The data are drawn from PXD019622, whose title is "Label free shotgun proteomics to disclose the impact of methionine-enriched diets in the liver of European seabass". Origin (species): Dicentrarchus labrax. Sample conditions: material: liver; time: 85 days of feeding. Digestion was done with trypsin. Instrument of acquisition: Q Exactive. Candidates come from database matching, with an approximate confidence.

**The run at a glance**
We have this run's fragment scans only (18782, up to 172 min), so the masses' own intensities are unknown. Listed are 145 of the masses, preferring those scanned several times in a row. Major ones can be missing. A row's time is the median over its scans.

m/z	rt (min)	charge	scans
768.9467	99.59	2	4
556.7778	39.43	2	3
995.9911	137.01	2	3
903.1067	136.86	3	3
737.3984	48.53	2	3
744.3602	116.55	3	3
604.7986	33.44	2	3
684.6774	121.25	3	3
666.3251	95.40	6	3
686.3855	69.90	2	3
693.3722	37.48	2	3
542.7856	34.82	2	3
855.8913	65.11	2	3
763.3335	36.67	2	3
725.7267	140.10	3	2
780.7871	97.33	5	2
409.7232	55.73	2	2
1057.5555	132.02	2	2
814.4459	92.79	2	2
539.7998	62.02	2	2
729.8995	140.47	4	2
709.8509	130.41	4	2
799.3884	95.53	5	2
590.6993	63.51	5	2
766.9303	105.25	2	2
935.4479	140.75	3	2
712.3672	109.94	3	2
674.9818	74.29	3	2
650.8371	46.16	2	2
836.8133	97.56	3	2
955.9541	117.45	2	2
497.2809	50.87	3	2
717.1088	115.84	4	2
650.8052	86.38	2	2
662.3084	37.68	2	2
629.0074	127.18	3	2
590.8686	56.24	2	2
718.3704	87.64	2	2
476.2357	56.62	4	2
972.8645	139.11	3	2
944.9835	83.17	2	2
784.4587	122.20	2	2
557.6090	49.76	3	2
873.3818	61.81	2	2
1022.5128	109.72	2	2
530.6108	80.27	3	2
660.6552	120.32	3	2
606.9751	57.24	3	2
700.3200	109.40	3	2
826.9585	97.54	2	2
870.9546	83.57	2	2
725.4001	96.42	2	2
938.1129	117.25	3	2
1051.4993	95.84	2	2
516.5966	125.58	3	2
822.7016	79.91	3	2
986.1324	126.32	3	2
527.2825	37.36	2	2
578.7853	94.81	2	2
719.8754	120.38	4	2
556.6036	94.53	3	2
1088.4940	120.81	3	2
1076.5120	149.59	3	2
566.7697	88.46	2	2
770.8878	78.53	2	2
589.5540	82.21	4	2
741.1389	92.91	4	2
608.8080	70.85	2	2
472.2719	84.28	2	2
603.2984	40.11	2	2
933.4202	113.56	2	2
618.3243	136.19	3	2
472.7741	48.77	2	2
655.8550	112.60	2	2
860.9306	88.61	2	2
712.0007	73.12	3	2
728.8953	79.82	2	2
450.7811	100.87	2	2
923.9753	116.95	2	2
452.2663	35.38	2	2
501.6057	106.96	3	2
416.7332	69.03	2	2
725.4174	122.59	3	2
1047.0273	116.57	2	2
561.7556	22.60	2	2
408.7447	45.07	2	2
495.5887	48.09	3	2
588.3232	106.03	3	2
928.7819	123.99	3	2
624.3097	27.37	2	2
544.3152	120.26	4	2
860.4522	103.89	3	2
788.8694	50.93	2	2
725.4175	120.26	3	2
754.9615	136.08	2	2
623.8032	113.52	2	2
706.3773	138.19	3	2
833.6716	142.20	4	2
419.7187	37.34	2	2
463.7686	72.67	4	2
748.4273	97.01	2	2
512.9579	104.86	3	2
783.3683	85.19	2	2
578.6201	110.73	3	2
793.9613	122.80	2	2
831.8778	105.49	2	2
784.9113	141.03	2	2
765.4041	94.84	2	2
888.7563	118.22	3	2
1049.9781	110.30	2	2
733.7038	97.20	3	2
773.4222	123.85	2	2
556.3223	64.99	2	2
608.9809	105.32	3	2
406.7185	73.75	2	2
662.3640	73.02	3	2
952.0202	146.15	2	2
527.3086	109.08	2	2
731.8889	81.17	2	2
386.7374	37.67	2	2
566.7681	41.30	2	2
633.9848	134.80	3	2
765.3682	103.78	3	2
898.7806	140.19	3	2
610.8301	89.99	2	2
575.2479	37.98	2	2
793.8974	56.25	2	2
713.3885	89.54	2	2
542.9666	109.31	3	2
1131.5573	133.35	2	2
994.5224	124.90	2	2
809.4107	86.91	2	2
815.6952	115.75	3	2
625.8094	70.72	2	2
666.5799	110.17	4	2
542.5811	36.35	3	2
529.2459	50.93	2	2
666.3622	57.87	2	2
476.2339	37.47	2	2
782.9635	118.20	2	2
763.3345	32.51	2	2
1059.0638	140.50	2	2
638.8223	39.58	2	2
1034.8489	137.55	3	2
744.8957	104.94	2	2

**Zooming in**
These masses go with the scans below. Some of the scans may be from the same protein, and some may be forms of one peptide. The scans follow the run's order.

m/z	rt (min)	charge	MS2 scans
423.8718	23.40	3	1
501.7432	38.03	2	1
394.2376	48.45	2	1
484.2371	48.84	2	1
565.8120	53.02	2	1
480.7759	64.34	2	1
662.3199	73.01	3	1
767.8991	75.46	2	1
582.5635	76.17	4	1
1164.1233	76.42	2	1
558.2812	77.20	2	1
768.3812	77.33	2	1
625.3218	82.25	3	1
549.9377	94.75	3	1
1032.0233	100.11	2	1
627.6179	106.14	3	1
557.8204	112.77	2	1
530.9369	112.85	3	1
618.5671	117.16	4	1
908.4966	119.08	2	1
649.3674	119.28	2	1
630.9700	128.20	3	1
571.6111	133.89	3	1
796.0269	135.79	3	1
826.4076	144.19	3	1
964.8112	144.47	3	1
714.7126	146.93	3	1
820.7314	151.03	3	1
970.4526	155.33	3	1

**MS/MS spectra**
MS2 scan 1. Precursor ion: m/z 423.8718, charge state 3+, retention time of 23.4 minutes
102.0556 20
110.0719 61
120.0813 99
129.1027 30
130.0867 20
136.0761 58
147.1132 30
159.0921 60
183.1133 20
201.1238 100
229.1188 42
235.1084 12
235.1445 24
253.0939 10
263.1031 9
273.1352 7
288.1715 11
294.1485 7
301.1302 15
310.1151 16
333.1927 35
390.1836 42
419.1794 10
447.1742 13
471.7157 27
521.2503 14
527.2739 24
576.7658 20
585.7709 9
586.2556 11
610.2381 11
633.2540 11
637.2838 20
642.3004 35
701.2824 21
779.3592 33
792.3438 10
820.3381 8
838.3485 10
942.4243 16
Best candidate: VEVYHDGHWK
Match confidence: 99%
Fragment matches: {"y1": 147.1132, "y2": 333.1927, "y4": 527.2739, "y5": 642.3004, "y6": 779.3592, "y6++": 390.1836, "y7": 942.4243, "y7++": 471.7157, "y8++": 521.2503, "y9++": 585.7709, "b2": 229.1188, "y1-H2O": 129.1027, "y1-NH3": 130.0867, "y9-H2O++": 576.7658, "a2": 201.1238, "int(HD)": 253.0939, "int(YH-CO)": 273.1352, "int(YH)": 301.1302, "int(HDG)": 310.1151, "int(HDGH)": 447.1742, "E immonium": 102.0556, "H immonium": 110.0719, "Y immonium": 136.0761, "W immonium": 159.0921}

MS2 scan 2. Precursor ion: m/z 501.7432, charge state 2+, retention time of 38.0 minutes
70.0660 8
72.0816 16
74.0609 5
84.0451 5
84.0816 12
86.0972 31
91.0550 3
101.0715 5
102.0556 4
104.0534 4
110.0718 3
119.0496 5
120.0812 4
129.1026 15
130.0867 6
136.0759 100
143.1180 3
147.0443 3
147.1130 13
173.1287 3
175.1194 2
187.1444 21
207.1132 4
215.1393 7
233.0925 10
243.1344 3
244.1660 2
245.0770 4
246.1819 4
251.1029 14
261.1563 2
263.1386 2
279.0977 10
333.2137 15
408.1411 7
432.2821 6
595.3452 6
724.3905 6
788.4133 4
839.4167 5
Best candidate: YDEYVSVK
Match confidence: 99%
Fragment matches: {"y1": 147.1130, "y2": 246.1819, "y3": 333.2137, "y4": 432.2821, "y5": 595.3452, "y6": 724.3905, "y7": 839.4167, "b2": 279.0977, "b3": 408.1411, "y1-H2O": 129.1026, "y1-NH3": 130.0867, "a2": 251.1029, "int(DE)": 245.0770, "int(YV)": 263.1386, "V immonium": 72.0816, "E-H2O immonium": 84.0451, "K-NH3 immonium": 84.0816, "E immonium": 102.0556, "Y immonium": 136.0759}

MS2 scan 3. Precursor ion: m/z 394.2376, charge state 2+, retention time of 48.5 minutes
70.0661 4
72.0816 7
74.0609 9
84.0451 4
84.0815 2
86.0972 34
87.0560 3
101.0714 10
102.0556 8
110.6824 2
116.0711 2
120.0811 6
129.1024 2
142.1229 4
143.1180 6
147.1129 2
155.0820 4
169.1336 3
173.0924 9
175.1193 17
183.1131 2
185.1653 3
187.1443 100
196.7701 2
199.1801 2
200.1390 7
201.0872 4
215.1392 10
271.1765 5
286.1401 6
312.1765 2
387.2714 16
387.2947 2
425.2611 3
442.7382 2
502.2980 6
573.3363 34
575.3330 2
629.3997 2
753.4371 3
Best candidate: TIADVIR
Match confidence: 95%
Fragment matches: {"y1": 175.1193, "y3": 387.2714, "y4": 502.2980, "y5": 573.3363, "b2": 215.1392, "y2-NH3": 271.1765, "a1": 74.0609, "a2": 187.1443, "int(ADV)": 286.1401, "V immonium": 72.0816, "L/I immonium": 86.0972}

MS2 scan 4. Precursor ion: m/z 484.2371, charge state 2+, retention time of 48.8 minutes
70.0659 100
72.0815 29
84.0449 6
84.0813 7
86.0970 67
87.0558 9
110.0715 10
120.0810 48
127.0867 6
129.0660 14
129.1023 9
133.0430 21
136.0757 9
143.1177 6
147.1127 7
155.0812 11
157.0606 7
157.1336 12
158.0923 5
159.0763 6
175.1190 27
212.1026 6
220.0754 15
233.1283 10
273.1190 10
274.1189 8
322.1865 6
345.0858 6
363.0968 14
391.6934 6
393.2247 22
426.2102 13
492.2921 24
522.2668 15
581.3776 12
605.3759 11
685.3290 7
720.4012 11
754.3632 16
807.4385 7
Best candidate: C(+57.02)SDIVFAR
Match confidence: 99%
Fragment matches: {"y1": 175.1190, "y3": 393.2247, "y4": 492.2921, "y5": 605.3759, "y6": 720.4012, "y7": 807.4385, "b3": 363.0968, "y1-NH3": 158.0923, "b3-H2O": 345.0858, "a1": 133.0430, "a2": 220.0754, "V immonium": 72.0815, "L/I immonium": 86.0970, "F immonium": 120.0810}

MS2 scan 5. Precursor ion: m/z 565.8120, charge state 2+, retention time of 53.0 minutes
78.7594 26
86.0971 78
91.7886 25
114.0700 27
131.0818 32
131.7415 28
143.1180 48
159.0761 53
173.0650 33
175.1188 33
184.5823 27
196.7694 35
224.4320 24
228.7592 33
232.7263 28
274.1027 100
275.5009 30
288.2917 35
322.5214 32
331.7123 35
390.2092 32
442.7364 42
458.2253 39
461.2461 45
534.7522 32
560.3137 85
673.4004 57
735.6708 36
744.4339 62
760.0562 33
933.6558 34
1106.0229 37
Best candidate: SADIALVAGGTR
Match confidence: 99%
Fragment matches: {"y1": 175.1188, "y4": 390.2092, "y5": 461.2461, "y6": 560.3137, "y7": 673.4004, "y8": 744.4339, "b2": 159.0761, "b3": 274.1027, "b5": 458.2253, "a2": 131.0818, "L/I immonium": 86.0971}

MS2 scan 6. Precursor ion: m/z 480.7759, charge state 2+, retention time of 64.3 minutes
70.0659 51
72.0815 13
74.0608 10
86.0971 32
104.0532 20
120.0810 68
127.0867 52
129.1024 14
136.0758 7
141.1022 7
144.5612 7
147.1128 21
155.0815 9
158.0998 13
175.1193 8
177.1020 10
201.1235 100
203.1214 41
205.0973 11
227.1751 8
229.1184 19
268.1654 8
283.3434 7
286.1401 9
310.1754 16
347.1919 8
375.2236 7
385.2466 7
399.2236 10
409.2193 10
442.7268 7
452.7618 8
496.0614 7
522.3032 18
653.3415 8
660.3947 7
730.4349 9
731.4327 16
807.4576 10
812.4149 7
Best candidate: MVELIVEK
Match confidence: 70%
Competing matches: DIATIVAEK as its M+1 isotope (10%)
Fragment matches (top candidate): {"y1": 147.1128, "y3": 375.2236, "y6": 730.4349, "y1-H2O": 129.1024, "a2": 203.1214, "V immonium": 72.0815, "L/I immonium": 86.0971, "M immonium": 104.0532}

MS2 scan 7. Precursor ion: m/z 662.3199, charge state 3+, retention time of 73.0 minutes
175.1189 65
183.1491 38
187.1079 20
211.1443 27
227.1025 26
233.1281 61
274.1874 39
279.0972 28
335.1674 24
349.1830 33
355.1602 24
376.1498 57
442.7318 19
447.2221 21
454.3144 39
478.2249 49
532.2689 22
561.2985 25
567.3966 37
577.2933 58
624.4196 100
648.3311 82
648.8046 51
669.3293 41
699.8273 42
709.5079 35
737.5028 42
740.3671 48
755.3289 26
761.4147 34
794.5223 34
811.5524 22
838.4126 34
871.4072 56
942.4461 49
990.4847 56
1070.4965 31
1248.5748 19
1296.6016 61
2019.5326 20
Best candidate: LPYDVTPEQAMAHEEVR
Match confidence: 99%
Fragment matches: {"y1": 175.1189, "y2": 274.1874, "y4": 532.2689, "y5": 669.3293, "y5++": 335.1674, "y6": 740.3671, "y7": 871.4072, "y8": 942.4461, "y9": 1070.4965, "y11": 1296.6016, "y11++": 648.8046, "b2": 211.1443, "a2": 183.1491, "int(PEQ)": 355.1602, "int(PYD)": 376.1498}
Another precursor seems to contribute: RVVVIGIGNSGGDIAVESSR, 3+, precursor 662.36. Ions: y3 349.1830, b4 454.3144, y4 478.2249, b5 567.3966, y5 577.2933, b6 624.4196, y6 648.3311, b7 737.5028, y7 761.4147, b8 794.5223, y10 990.4847, y13 1248.5748

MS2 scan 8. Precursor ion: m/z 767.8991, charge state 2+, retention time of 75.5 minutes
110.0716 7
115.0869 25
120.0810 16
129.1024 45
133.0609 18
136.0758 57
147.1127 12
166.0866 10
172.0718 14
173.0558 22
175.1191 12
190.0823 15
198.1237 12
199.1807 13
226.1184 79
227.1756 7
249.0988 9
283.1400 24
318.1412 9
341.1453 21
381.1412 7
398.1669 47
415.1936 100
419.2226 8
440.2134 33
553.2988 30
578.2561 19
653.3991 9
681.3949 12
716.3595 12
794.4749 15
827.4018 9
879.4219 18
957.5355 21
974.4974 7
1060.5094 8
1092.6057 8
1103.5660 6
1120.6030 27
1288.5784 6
Best candidate: KLPNEVIYYPQGN
Match confidence: 99%
Fragment matches: {"y1": 133.0609, "y2": 190.0823, "y3": 318.1412, "y4": 415.1936, "y5": 578.2561, "b6": 681.3949, "b7": 794.4749, "b8": 957.5355, "b9": 1120.6030, "y2-H2O": 172.0718, "y2-NH3": 173.0558, "y4-NH3": 398.1669, "a6": 653.3991, "a9": 1092.6057, "int(PQ-CO)": 198.1237, "int(PQ)": 226.1184, "int(PQG)": 283.1400, "int(PNE)": 341.1453, "int(PNEV)": 440.2134, "int(PNEVI)": 553.2988, "int(PNEVIY)": 716.3595, "Y immonium": 136.0758}

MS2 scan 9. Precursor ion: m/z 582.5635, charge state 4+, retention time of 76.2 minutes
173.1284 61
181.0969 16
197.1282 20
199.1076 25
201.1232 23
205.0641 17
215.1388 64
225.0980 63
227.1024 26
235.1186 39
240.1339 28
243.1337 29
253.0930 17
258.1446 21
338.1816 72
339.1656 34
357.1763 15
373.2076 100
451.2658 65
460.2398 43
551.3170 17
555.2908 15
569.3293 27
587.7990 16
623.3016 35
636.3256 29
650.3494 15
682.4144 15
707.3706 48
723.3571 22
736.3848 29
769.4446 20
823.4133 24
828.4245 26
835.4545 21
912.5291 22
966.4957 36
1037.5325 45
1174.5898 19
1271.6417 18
Best candidate: LEKPTISLSSPHAMVIYSPEK
Match confidence: 99%
Fragment matches: {"y3": 373.2076, "y4": 460.2398, "y5": 623.3016, "y6": 736.3848, "y7": 835.4545, "y8": 966.4957, "y9": 1037.5325, "y10": 1174.5898, "y10++": 587.7990, "y11": 1271.6417, "y11++": 636.3256, "y13++": 723.3571, "y15++": 823.4133, "b2": 243.1337, "b5": 569.3293, "b6": 682.4144, "b7": 769.4446, "y2-H2O": 258.1446, "b5-H2O": 551.3170, "a2": 215.1388, "int(IS-CO)": 173.1284, "int(PT-H2O)": 181.0969, "int(PT)": 199.1076, "int(IS)": 201.1232, "int(PE)": 227.1024, "int(PH)": 235.1186}

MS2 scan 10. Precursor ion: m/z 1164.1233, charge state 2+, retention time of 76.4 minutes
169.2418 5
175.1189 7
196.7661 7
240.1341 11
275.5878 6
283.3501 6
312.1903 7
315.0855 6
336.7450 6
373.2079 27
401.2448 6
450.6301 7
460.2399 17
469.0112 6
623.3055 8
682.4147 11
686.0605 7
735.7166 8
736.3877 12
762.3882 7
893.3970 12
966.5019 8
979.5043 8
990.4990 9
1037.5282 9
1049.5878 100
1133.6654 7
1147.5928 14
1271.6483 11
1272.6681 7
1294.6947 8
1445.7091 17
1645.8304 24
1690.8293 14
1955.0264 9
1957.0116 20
Same neutral mass as scan 9, in a different charge state and at about the same time. The peaks in common include scan 9's b6, y3, y4, y5, y6, y8, y9 and y11.
Best candidate: LEKPTISLSSPHAMVIYSPEK
Match confidence: 99%
Fragment matches: {"y3": 373.2079, "y4": 460.2399, "y5": 623.3055, "y6": 736.3877, "y8": 966.5019, "y9": 1037.5282, "y11": 1271.6483, "y13": 1445.7091, "y15": 1645.8304, "y18": 1957.0116, "b6": 682.4147, "b18": 1955.0264, "int(PTI)": 312.1903}

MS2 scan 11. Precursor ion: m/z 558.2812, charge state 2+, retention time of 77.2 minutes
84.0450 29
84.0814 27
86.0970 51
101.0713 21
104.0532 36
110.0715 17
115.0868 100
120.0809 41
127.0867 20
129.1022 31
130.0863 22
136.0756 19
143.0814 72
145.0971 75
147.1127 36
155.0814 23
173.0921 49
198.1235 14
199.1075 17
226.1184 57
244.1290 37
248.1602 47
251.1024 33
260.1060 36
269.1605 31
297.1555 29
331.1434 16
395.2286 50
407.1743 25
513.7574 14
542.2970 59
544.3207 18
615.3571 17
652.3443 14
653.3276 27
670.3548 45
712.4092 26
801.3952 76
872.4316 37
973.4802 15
Best candidate: AATAMQFFTK
Match confidence: 99%
Fragment matches: {"y1": 147.1127, "y2": 248.1602, "y3": 395.2286, "y4": 542.2970, "y5": 670.3548, "y6": 801.3952, "y7": 872.4316, "y8": 973.4802, "b2": 143.0814, "b3": 244.1290, "y1-H2O": 129.1022, "y1-NH3": 130.0863, "y5-H2O": 652.3443, "y5-NH3": 653.3276, "y9-H2O++": 513.7574, "b3-H2O": 226.1184, "b4-H2O": 297.1555, "a2": 115.0868, "int(AT-CO)": 145.0971, "int(AT-H2O)": 155.0814, "int(AT)": 173.0921, "int(MQ)": 260.1060, "int(AMQ)": 331.1434, "int(MQF)": 407.1743, "Q-NH3 immonium": 84.0450, "K-NH3 immonium": 84.0814, "Q immonium": 101.0713, "M immonium": 104.0532, "F immonium": 120.0809}

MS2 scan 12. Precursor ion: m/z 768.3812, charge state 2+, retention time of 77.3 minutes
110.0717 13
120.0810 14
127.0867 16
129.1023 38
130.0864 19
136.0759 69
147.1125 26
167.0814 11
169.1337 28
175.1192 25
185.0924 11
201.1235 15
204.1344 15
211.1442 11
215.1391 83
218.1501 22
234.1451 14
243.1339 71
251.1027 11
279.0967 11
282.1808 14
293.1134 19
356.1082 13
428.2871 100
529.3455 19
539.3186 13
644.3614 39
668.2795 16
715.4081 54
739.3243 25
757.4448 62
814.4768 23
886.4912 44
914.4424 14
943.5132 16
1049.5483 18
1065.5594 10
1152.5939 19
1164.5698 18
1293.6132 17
Best candidate: LEEDYELSEPLAK
Match confidence: 99%
Fragment matches: {"y1": 147.1125, "y2": 218.1501, "y4": 428.2871, "y6": 644.3614, "y7": 757.4448, "y8": 886.4912, "y9": 1049.5483, "y10": 1164.5698, "y11": 1293.6132, "b2": 243.1339, "y1-H2O": 129.1023, "y1-NH3": 130.0864, "y2-NH3": 201.1235, "y5-H2O": 539.3186, "a2": 215.1391, "int(PL)": 211.1442, "int(DY-CO)": 251.1027, "int(DY)": 279.0967, "int(PLA)": 282.1808, "int(YE)": 293.1134, "Y immonium": 136.0759}

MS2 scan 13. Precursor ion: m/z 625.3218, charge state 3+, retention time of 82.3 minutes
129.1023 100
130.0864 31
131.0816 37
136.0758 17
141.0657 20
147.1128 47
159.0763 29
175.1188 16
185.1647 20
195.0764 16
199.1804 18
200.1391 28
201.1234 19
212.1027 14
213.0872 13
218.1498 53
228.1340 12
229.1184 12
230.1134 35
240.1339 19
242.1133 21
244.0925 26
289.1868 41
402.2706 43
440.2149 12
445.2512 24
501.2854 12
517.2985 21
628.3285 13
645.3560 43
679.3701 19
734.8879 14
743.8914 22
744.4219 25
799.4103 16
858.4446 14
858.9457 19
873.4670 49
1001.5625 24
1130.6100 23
Best candidate: GTTQENIEKEVQDIAAK
Match confidence: 99%
Fragment matches: {"y1": 147.1128, "y2": 218.1498, "y3": 289.1868, "y4": 402.2706, "y5": 517.2985, "y6": 645.3560, "y7": 744.4219, "y8": 873.4670, "y9": 1001.5625, "y9++": 501.2854, "y10": 1130.6100, "y12++": 679.3701, "y13++": 743.8914, "y15++": 858.4446, "b2": 159.0763, "y1-H2O": 129.1023, "y1-NH3": 130.0864, "y2-H2O": 200.1391, "y2-NH3": 201.1234, "y6-NH3": 628.3285, "y13-H2O++": 734.8879, "y14-NH3++": 799.4103, "b2-H2O": 141.0657, "b3-H2O": 242.1133, "a2": 131.0816, "int(TQ-H2O)": 212.1027, "int(NI)": 228.1340, "int(EV)": 229.1184, "int(TQ)": 230.1134, "int(EN)": 244.0925, "y15++ M+1": 858.9457}

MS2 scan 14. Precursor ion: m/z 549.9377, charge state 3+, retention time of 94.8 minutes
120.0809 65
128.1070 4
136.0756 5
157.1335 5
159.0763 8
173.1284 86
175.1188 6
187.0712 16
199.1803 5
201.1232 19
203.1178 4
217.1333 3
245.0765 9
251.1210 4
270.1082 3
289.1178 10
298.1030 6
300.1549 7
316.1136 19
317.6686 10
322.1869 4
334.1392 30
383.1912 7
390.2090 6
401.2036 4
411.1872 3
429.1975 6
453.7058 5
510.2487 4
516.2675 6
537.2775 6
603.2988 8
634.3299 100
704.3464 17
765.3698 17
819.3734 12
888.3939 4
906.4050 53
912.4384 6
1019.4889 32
Best candidate: SLEDAIISDTSGHFR
Match confidence: 98%
Fragment matches: {"y1": 175.1188, "y2": 322.1869, "y4": 516.2675, "y5": 603.2988, "y6": 704.3464, "y7": 819.3734, "y8": 906.4050, "y8++": 453.7058, "y9": 1019.4889, "y9++": 510.2487, "b2": 201.1232, "y8-H2O": 888.3939, "a2": 173.1284, "int(DA-CO)": 159.0763, "int(DA)": 187.0712, "int(ED)": 245.0765, "int(EDA-H2O)": 298.1030, "int(DAI)": 300.1549, "int(EDA)": 316.1136, "int(LEDA)": 429.1975, "F immonium": 120.0809}

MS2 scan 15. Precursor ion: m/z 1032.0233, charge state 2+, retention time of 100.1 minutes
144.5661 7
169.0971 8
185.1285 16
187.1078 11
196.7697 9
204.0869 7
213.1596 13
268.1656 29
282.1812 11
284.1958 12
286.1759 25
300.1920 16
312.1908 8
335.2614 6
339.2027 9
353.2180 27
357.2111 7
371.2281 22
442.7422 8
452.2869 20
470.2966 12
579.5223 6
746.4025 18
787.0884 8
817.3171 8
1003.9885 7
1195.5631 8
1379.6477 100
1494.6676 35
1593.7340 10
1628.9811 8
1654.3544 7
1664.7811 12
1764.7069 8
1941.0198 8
Best candidate: VSVLAVDPSSC(+57.02)TTGGSLLGDK
Match confidence: 90%
Fragment matches: {"y8": 746.4025, "y12": 1195.5631, "y14": 1379.6477, "y15": 1494.6676, "y16": 1593.7340, "y17": 1664.7811, "b2": 187.1078, "b3": 286.1759, "b5": 470.2966, "b2-H2O": 169.0971, "b3-H2O": 268.1656, "b5-H2O": 452.2869, "int(LA)": 185.1285, "int(VL)": 213.1596, "int(SVL-H2O)": 282.1812, "int(VLA)": 284.1958, "int(SVL)": 300.1920, "int(SVLA)": 371.2281}

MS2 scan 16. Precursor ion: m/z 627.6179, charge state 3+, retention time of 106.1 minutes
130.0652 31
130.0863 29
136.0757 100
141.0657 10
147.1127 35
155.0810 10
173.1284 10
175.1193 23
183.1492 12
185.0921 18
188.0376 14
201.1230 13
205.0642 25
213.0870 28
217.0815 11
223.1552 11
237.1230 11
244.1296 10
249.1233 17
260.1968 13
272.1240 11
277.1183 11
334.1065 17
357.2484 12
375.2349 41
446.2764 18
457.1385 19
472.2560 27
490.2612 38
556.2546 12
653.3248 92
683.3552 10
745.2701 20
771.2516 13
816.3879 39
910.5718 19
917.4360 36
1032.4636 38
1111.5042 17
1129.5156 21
Best candidate: GM(+15.99)EFLSAPDTYYDSLR
Match confidence: 99%
Fragment matches: {"y1": 175.1193, "y3": 375.2349, "y4": 490.2612, "y5": 653.3248, "y6": 816.3879, "y7": 917.4360, "y8": 1032.4636, "y9": 1129.5156, "b2": 205.0642, "b3": 334.1065, "y4-H2O": 472.2560, "y4-NH3++": 237.1230, "y9-H2O": 1111.5042, "y9-H2O++": 556.2546, "b2-CH4SO": 141.0657, "int(LS-CO)": 173.1284, "int(PD-CO)": 185.0921, "int(LS)": 201.1230, "int(PD)": 213.0870, "int(DT)": 217.0815, "int(EF-CO)": 249.1233, "int(EF)": 277.1183, "Y immonium": 136.0757}

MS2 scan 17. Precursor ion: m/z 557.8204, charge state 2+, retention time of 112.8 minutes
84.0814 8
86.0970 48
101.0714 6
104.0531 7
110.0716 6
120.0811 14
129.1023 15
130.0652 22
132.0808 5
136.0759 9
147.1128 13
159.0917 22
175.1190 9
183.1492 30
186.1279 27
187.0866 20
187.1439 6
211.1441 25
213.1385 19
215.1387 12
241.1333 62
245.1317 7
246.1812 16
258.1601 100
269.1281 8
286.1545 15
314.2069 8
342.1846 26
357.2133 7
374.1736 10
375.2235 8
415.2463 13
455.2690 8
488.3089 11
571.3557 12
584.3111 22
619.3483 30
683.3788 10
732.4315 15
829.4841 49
Best candidate: WVPLMIEVK
Match confidence: 99%
Fragment matches: {"y1": 147.1128, "y2": 246.1812, "y3": 375.2235, "y4": 488.3089, "y5": 619.3483, "y6": 732.4315, "y7": 829.4841, "y7++": 415.2463, "b2": 286.1545, "y1-H2O": 129.1023, "y3-H2O": 357.2133, "a2": 258.1601, "int(PL-CO)": 183.1492, "int(PL)": 211.1441, "int(LM)": 245.1317, "int(PLM)": 342.1846, "int(MIE)": 374.1736, "int(PLMI)": 455.2690, "int(PLMIE)": 584.3111, "int(PLMIEV)": 683.3788, "K-NH3 immonium": 84.0814, "L/I immonium": 86.0970, "M immonium": 104.0531, "W immonium": 159.0917}

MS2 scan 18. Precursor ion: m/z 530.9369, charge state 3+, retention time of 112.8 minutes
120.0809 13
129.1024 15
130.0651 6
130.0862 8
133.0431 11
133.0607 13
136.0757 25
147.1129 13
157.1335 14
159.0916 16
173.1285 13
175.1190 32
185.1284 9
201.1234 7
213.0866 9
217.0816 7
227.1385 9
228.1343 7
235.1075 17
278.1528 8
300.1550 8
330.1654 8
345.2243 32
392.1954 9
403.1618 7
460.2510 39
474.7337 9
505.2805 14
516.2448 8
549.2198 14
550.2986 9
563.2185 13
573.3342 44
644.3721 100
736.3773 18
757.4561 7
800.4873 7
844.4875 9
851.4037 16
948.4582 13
Best candidate: WSELAC(+57.02)SIALDAVR
Match confidence: 99%
Fragment matches: {"y1": 175.1190, "y3": 345.2243, "y4": 460.2510, "y5": 573.3342, "y6": 644.3721, "y7": 757.4561, "y8": 844.4875, "b3": 403.1618, "b4": 516.2448, "int(LA-CO)": 157.1335, "int(SI-CO)": 173.1285, "int(LA)": 185.1284, "int(SI)": 201.1234, "int(SE)": 217.0816, "int(ALD)": 300.1550, "int(SEL)": 330.1654, "C(cam) immonium": 133.0431, "W immonium": 159.0916}

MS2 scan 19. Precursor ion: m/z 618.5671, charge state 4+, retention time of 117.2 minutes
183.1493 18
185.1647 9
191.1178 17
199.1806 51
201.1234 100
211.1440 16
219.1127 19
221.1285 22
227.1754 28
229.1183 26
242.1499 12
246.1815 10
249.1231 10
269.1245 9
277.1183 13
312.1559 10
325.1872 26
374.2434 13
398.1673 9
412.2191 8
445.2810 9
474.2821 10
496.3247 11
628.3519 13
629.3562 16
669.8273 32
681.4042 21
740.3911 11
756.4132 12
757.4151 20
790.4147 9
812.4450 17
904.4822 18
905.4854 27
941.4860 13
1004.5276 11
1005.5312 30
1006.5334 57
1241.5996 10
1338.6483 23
Best candidate: IIFAFESPLNPGNEEMGQHLVK as its M+1 isotope
Match confidence: 99%
Fragment matches: {"y2": 246.1815, "y4": 496.3247, "y6": 681.4042, "y7": 812.4450, "y8": 941.4860, "y11": 1241.5996, "y12": 1338.6483, "y12++": 669.8273, "b2": 227.1754, "b3": 374.2434, "b4": 445.2810, "b8": 905.4854, "b7-H2O": 790.4147, "a2": 199.1806, "int(NPG)": 269.1245, "int(PLN)": 325.1872, "int(PGNE)": 398.1673, "int(SPLN)": 412.2191}

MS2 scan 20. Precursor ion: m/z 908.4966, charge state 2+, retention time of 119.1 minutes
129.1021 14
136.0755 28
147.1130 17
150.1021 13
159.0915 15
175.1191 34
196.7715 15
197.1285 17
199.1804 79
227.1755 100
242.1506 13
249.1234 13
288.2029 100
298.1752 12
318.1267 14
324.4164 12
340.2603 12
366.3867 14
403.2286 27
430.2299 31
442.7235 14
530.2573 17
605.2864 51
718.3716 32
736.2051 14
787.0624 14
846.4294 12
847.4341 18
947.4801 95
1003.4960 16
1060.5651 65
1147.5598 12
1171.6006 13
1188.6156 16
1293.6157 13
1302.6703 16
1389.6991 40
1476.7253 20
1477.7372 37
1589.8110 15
Best candidate: LLLSSNQLTQLSDDIR
Match confidence: 99%
Fragment matches: {"y1": 175.1191, "y2": 288.2029, "y3": 403.2286, "y5": 605.2864, "y6": 718.3716, "y7": 846.4294, "y8": 947.4801, "y9": 1060.5651, "y10": 1188.6156, "y11": 1302.6703, "y12": 1389.6991, "y13": 1476.7253, "y14": 1589.8110, "b2": 227.1755, "b3": 340.2603, "y10-NH3": 1171.6006, "a2": 199.1804, "int(QL)": 242.1506, "int(TQLS)": 430.2299}

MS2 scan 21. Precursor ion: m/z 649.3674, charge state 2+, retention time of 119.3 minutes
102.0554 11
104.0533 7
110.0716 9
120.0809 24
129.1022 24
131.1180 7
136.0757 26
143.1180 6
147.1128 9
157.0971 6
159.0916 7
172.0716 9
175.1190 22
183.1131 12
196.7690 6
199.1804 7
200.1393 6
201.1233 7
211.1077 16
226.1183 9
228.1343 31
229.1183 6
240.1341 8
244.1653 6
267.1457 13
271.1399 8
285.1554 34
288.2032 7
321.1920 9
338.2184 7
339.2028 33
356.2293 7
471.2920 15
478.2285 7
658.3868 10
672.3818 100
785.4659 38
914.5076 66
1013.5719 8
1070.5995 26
Best candidate: LNGVELPTWLR
Match confidence: 99%
Fragment matches: {"y1": 175.1190, "y2": 288.2032, "y5": 672.3818, "y6": 785.4659, "y7": 914.5076, "y8": 1013.5719, "y9": 1070.5995, "b2": 228.1343, "b3": 285.1554, "b2-NH3": 211.1077, "b3-H2O": 267.1457, "a2": 200.1393, "int(GV-CO)": 129.1022, "int(GV)": 157.0971, "int(NG)": 172.0716, "int(VE-CO)": 201.1233, "int(VE)": 229.1183, "int(NGV)": 271.1399, "E immonium": 102.0554, "W immonium": 159.0916}

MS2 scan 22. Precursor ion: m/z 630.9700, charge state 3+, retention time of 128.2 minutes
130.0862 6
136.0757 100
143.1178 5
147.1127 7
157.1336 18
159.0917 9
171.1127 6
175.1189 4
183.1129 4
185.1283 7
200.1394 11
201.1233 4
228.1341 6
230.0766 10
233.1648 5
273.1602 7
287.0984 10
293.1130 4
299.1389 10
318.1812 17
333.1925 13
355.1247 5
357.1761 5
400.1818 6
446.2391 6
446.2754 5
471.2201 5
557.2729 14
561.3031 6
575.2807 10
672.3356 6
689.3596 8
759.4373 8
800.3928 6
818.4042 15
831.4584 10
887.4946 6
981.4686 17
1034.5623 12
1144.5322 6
Best candidate: AINDGLYYYEQDLWK
Match confidence: 99%
Fragment matches: {"y1": 147.1127, "y2": 333.1925, "y3": 446.2754, "y4": 561.3031, "y5": 689.3596, "y6": 818.4042, "y7": 981.4686, "y8": 1144.5322, "b2": 185.1283, "b5": 471.2201, "y1-NH3": 130.0862, "y5-NH3": 672.3356, "y6-H2O": 800.3928, "a2": 157.1336, "int(GL-CO)": 143.1178, "int(GL)": 171.1127, "int(IN-CO)": 200.1394, "int(IN)": 228.1341, "int(ND)": 230.0766, "int(NDG)": 287.0984, "int(YE)": 293.1130, "int(QDL)": 357.1761, "int(INDG)": 400.1818, "Y immonium": 136.0757, "W immonium": 159.0917}

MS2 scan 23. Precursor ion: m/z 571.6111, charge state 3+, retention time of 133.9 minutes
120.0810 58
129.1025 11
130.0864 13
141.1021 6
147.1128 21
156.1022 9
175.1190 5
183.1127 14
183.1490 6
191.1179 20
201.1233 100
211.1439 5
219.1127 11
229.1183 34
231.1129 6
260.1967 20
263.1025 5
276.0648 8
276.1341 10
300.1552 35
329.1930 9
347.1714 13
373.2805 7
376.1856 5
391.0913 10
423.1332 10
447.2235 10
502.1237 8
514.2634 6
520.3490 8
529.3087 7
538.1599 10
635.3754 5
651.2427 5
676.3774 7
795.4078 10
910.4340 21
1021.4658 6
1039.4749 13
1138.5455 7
Best candidate: DIAFQVEDC(+57.02)DFIIK
Match confidence: 99%
Fragment matches: {"y1": 147.1128, "y2": 260.1967, "y3": 373.2805, "y4": 520.3490, "y5": 635.3754, "y6": 795.4078, "y7": 910.4340, "y8": 1039.4749, "y9": 1138.5455, "b2": 229.1183, "b3": 300.1552, "b4": 447.2235, "y1-H2O": 129.1025, "y1-NH3": 130.0864, "y8-H2O": 1021.4658, "a2": 201.1233, "int(AF-CO)": 191.1179, "int(AF)": 219.1127, "int(DF)": 263.1025, "int(DC(+57.02))": 276.0648, "int(FQ)": 276.1341, "int(AFQ)": 347.1714, "int(DFI)": 376.1856, "int(DC(+57.02)D)": 391.0913, "int(C(+57.02)DF)": 423.1332, "int(DC(+57.02)DF)": 538.1599, "F immonium": 120.0810}

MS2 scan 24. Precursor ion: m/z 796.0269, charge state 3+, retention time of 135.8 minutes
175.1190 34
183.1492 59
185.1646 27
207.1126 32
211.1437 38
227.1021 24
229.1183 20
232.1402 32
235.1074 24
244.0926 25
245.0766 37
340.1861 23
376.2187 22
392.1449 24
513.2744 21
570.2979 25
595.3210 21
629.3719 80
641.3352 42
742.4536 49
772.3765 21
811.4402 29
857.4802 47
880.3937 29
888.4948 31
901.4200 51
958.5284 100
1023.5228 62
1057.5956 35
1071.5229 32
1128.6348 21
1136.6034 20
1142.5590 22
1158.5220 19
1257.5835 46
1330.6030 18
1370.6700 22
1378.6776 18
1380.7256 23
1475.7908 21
Best candidate: FSQDFDEFLDAGIEMAGHTQK
Match confidence: 99%
Fragment matches: {"y3": 376.2187, "y4": 513.2744, "y5": 570.2979, "y6": 641.3352, "y7": 772.3765, "y8": 901.4200, "y10": 1071.5229, "y11": 1142.5590, "y12": 1257.5835, "y13": 1370.6700, "b2": 235.1074, "a2": 207.1126, "int(DAG)": 244.0926, "int(FDE)": 392.1449}

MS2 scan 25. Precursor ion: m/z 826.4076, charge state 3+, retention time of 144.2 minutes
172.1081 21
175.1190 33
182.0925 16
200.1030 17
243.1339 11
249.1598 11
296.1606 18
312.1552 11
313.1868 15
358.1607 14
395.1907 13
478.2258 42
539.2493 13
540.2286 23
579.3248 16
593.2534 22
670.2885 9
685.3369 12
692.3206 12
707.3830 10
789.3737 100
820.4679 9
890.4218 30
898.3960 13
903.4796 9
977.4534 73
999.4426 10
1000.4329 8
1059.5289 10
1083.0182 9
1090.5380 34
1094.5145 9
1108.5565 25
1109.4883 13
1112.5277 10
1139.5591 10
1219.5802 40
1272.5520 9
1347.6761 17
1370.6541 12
Best candidate: QALEDMLDTLKEISTPVDTSDR
Match confidence: 99%
Fragment matches: {"y1": 175.1190, "y4": 478.2258, "y5": 593.2534, "y6": 692.3206, "y7": 789.3737, "y7++": 395.1907, "y8": 890.4218, "y9": 977.4534, "y10": 1090.5380, "y11": 1219.5802, "y12": 1347.6761, "y19++": 1083.0182, "y20++": 1139.5591, "b2": 200.1030, "b3": 313.1868, "b2-H2O": 182.0925, "b3-NH3": 296.1606, "b5-H2O": 539.2493, "b5-NH3": 540.2286, "b6-H2O": 670.2885, "b8-H2O": 898.3960, "b9-H2O": 999.4426, "b9-NH3": 1000.4329, "b10-H2O": 1112.5277, "b12-NH3": 1370.6541, "b12-H2O++": 685.3369, "a2": 172.1081, "int(LE)": 243.1339, "int(PVD)": 312.1552, "int(LED)": 358.1607}

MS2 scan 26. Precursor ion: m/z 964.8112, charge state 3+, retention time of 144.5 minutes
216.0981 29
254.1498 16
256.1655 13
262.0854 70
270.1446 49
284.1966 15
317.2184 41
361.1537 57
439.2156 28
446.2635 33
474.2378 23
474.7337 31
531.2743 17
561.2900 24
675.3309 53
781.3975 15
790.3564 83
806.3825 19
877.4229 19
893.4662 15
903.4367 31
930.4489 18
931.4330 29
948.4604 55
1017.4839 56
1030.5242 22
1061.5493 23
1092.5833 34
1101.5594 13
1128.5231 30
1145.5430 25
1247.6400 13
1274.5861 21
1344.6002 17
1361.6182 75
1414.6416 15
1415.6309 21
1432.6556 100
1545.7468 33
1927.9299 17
Best candidate: TC(+57.02)VLFNAAALASQIASEQNLDNDEGLK
Match confidence: 99%
Fragment matches: {"y3": 317.2184, "y4": 446.2635, "y5": 561.2900, "y6": 675.3309, "y7": 790.3564, "y8": 903.4367, "y9": 1017.4839, "y10": 1145.5430, "y11": 1274.5861, "y12": 1361.6182, "y13": 1432.6556, "y14": 1545.7468, "b2": 262.0854, "b3": 361.1537, "b4": 474.2378, "b7": 806.3825, "b8": 877.4229, "b9": 948.4604, "b10": 1061.5493, "y10-NH3": 1128.5231, "y12-NH3": 1344.6002, "y13-H2O": 1414.6416, "y13-NH3": 1415.6309, "y18-NH3": 1927.9299, "b9-H2O": 930.4489, "b9-NH3": 931.4330, "int(SQ)": 216.0981, "int(AAL)": 256.1655}

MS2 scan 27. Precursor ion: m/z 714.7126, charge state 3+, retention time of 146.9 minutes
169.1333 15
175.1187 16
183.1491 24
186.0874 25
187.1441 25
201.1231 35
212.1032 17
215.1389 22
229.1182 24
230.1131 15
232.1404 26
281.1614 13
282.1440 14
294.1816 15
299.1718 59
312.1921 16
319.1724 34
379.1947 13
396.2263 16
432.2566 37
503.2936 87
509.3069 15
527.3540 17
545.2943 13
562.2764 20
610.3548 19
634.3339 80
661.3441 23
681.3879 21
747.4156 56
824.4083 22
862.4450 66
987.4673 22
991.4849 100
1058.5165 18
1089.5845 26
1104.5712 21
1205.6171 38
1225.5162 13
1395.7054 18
Best candidate: QGLPLTAGAQTLEDLMALSGR
Match confidence: 99%
Fragment matches: {"y1": 175.1187, "y2": 232.1404, "y3": 319.1724, "y4": 432.2566, "y5": 503.2936, "y6": 634.3339, "y7": 747.4156, "y8": 862.4450, "y9": 991.4849, "y10": 1104.5712, "y11": 1205.6171, "b2": 186.0874, "b3": 299.1718, "b4": 396.2263, "b5": 509.3069, "b6": 610.3548, "b7": 681.3879, "b14": 1395.7054, "b3-H2O": 281.1614, "b3-NH3": 282.1440, "b4-NH3": 379.1947, "int(LT-CO)": 187.1441, "int(LS)": 201.1231, "int(QT-H2O)": 212.1032, "int(LT)": 215.1389, "int(DL)": 229.1182, "int(QT)": 230.1131, "int(PLT-H2O)": 294.1816, "int(PLT)": 312.1921}

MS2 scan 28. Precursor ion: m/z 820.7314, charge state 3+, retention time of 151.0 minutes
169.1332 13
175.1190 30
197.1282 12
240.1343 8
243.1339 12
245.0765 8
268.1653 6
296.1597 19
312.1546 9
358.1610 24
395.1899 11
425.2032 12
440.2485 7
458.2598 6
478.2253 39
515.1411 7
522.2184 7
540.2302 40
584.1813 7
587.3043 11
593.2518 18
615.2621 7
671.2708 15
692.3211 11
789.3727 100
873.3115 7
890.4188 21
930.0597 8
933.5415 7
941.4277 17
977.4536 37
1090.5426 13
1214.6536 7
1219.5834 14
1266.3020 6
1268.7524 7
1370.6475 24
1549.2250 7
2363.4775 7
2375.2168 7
Compared with scan 25, the neutral mass is about 17.03 Da lighter. Recurring here: that scan's y5, y6, y7, y7++, y8, y9, y10 and y11. Moved by the same mass: that scan's b3 to 296.1597.
Best candidate: (-17.03)-QALEDMLDTLKEISTPVDTSDR
Match confidence: 99%
Fragment matches: {"y1": 175.1190, "y4": 478.2253, "y5": 593.2518, "y6": 692.3211, "y7": 789.3727, "y7++": 395.1899, "y8": 890.4188, "y9": 977.4536, "y10": 1090.5426, "y11": 1219.5834, "b3": 296.1597, "b4": 425.2032, "b5": 540.2302, "b6": 671.2708, "b12": 1370.6475, "b5-H2O": 522.2184, "a3": 268.1653, "int(PV-CO)": 169.1332, "int(PV)": 197.1282, "int(LE)": 243.1339, "int(ED)": 245.0765, "int(PVD)": 312.1546, "int(LED)": 358.1610, "int(DTLK)": 458.2598, "int(PVDTSD)": 615.2621}

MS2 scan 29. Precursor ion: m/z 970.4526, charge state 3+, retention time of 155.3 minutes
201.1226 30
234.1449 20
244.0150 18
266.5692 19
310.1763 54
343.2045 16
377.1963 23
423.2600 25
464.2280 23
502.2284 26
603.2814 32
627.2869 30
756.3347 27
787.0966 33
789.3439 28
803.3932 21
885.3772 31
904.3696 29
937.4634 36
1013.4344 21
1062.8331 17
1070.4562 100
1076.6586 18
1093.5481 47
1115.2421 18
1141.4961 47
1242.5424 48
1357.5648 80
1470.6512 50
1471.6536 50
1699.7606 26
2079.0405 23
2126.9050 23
Best candidate: (-17.03)-QVVIDGETC(+57.02)LLDILDTAGQEEYSAMR
Match confidence: 99%
Fragment matches: {"y3": 377.1963, "y4": 464.2280, "y5": 627.2869, "y6": 756.3347, "y7": 885.3772, "y8": 1013.4344, "y9": 1070.4562, "y10": 1141.4961, "y11": 1242.5424, "y12": 1357.5648, "y13": 1470.6512, "b3": 310.1763, "b4": 423.2600, "y13 M+1": 1471.6536}

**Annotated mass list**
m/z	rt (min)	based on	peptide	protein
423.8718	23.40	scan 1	VEVYHDGHWK	Soluble scavenger receptor cysteine-rich domain-containing protein SSC5D (A0A8C4EB76)
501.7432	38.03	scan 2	YDEYVSVK	pdcd6ip
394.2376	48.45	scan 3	TIADVIR	cct3
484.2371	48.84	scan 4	C(+57.02)SDIVFAR	pdcd6ip
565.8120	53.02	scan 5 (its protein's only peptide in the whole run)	SADIALVAGGTR	mrpl2 (rests on one peptide)
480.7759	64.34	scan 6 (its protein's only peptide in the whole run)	MVELIVEK (uncertain)	Queuosine 5'-phosphate N-glycosylase/hydrolase (A0A8C4HHJ2), if the peptide is right (rests on one peptide)
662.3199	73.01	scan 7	LPYDVTPEQAMAHEEVR	iqgap1
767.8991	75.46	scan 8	KLPNEVIYYPQGN	Soluble scavenger receptor cysteine-rich domain-containing protein SSC5D (A0A8C4EB76)
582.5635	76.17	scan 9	LEKPTISLSSPHAMVIYSPEK	Soluble scavenger receptor cysteine-rich domain-containing protein SSC5D (A0A8C4EB76)
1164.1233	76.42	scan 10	LEKPTISLSSPHAMVIYSPEK	Soluble scavenger receptor cysteine-rich domain-containing protein SSC5D (A0A8C4EB76)
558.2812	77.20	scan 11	AATAMQFFTK	gch1
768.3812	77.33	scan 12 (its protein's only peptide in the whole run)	LEEDYELSEPLAK	serpinb1 (rests on one peptide)
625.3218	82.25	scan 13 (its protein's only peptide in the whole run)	GTTQENIEKEVQDIAAK	phyh (rests on one peptide)
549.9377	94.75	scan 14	SLEDAIISDTSGHFR	ANXA11B
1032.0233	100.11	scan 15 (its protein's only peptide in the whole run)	VSVLAVDPSSC(+57.02)TTGGSLLGDK	mmaa (rests on one peptide)
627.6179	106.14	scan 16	GM(+15.99)EFLSAPDTYYDSLR	hpda
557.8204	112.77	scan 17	WVPLMIEVK	larp1
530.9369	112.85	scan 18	WSELAC(+57.02)SIALDAVR	cct3
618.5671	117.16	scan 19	IIFAFESPLNPGNEEMGQHLVK as its M+1 isotope	hpda
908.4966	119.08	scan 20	LLLSSNQLTQLSDDIR	lrrc40
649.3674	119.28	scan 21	LNGVELPTWLR	PISD
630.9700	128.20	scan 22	AINDGLYYYEQDLWK	a variant or close relative of larp1
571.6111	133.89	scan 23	DIAFQVEDC(+57.02)DFIIK	hpda
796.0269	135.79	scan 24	FSQDFDEFLDAGIEMAGHTQK	tln2a
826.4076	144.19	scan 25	QALEDMLDTLKEISTPVDTSDR	cct3
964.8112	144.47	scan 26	TC(+57.02)VLFNAAALASQIASEQNLDNDEGLK	pdcd6ip
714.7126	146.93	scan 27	QGLPLTAGAQTLEDLMALSGR	atp8a2
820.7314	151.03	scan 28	(-17.03)-QALEDMLDTLKEISTPVDTSDR	cct3
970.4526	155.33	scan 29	(-17.03)-QVVIDGETC(+57.02)LLDILDTAGQEEYSAMR	GTPase KRas (A0A8P4KT94)

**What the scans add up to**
- Scans 1, 8, 9 and 10: 3 peptides of Soluble scavenger receptor cysteine-rich domain-containing protein SSC5D (LOC127367859, A0A8C4EB76). These scans cover residues 150-159, 1024-1036 and 1046-1066 of its 1270 residues.
- Scans 2, 4 and 26: 3 peptides of Programmed cell death 6-interacting protein (pdcd6ip, A0A8P4KID1). These scans cover residues 120-146, 295-302 and 695-702 of its 888 residues.
- Scans 3, 18, 25 and 28: 3 peptides of T-complex protein 1 subunit gamma (cct3, A0A8P4GF24). These scans cover residues 31-37, 127-148 and 167-180 of its 540 residues.
- Scans 16, 19 and 23: 3 peptides of 4-hydroxyphenylpyruvate dioxygenase (hpda, A0A8C4GVK9). These scans cover residues 67-88, 95-108 and 286-301 of its 398 residues.
- Scans 17 and 22: 2 peptides of HTH La-type RNA-binding domain-containing protein (larp1, A0A8C4F0T7) or of its close relatives.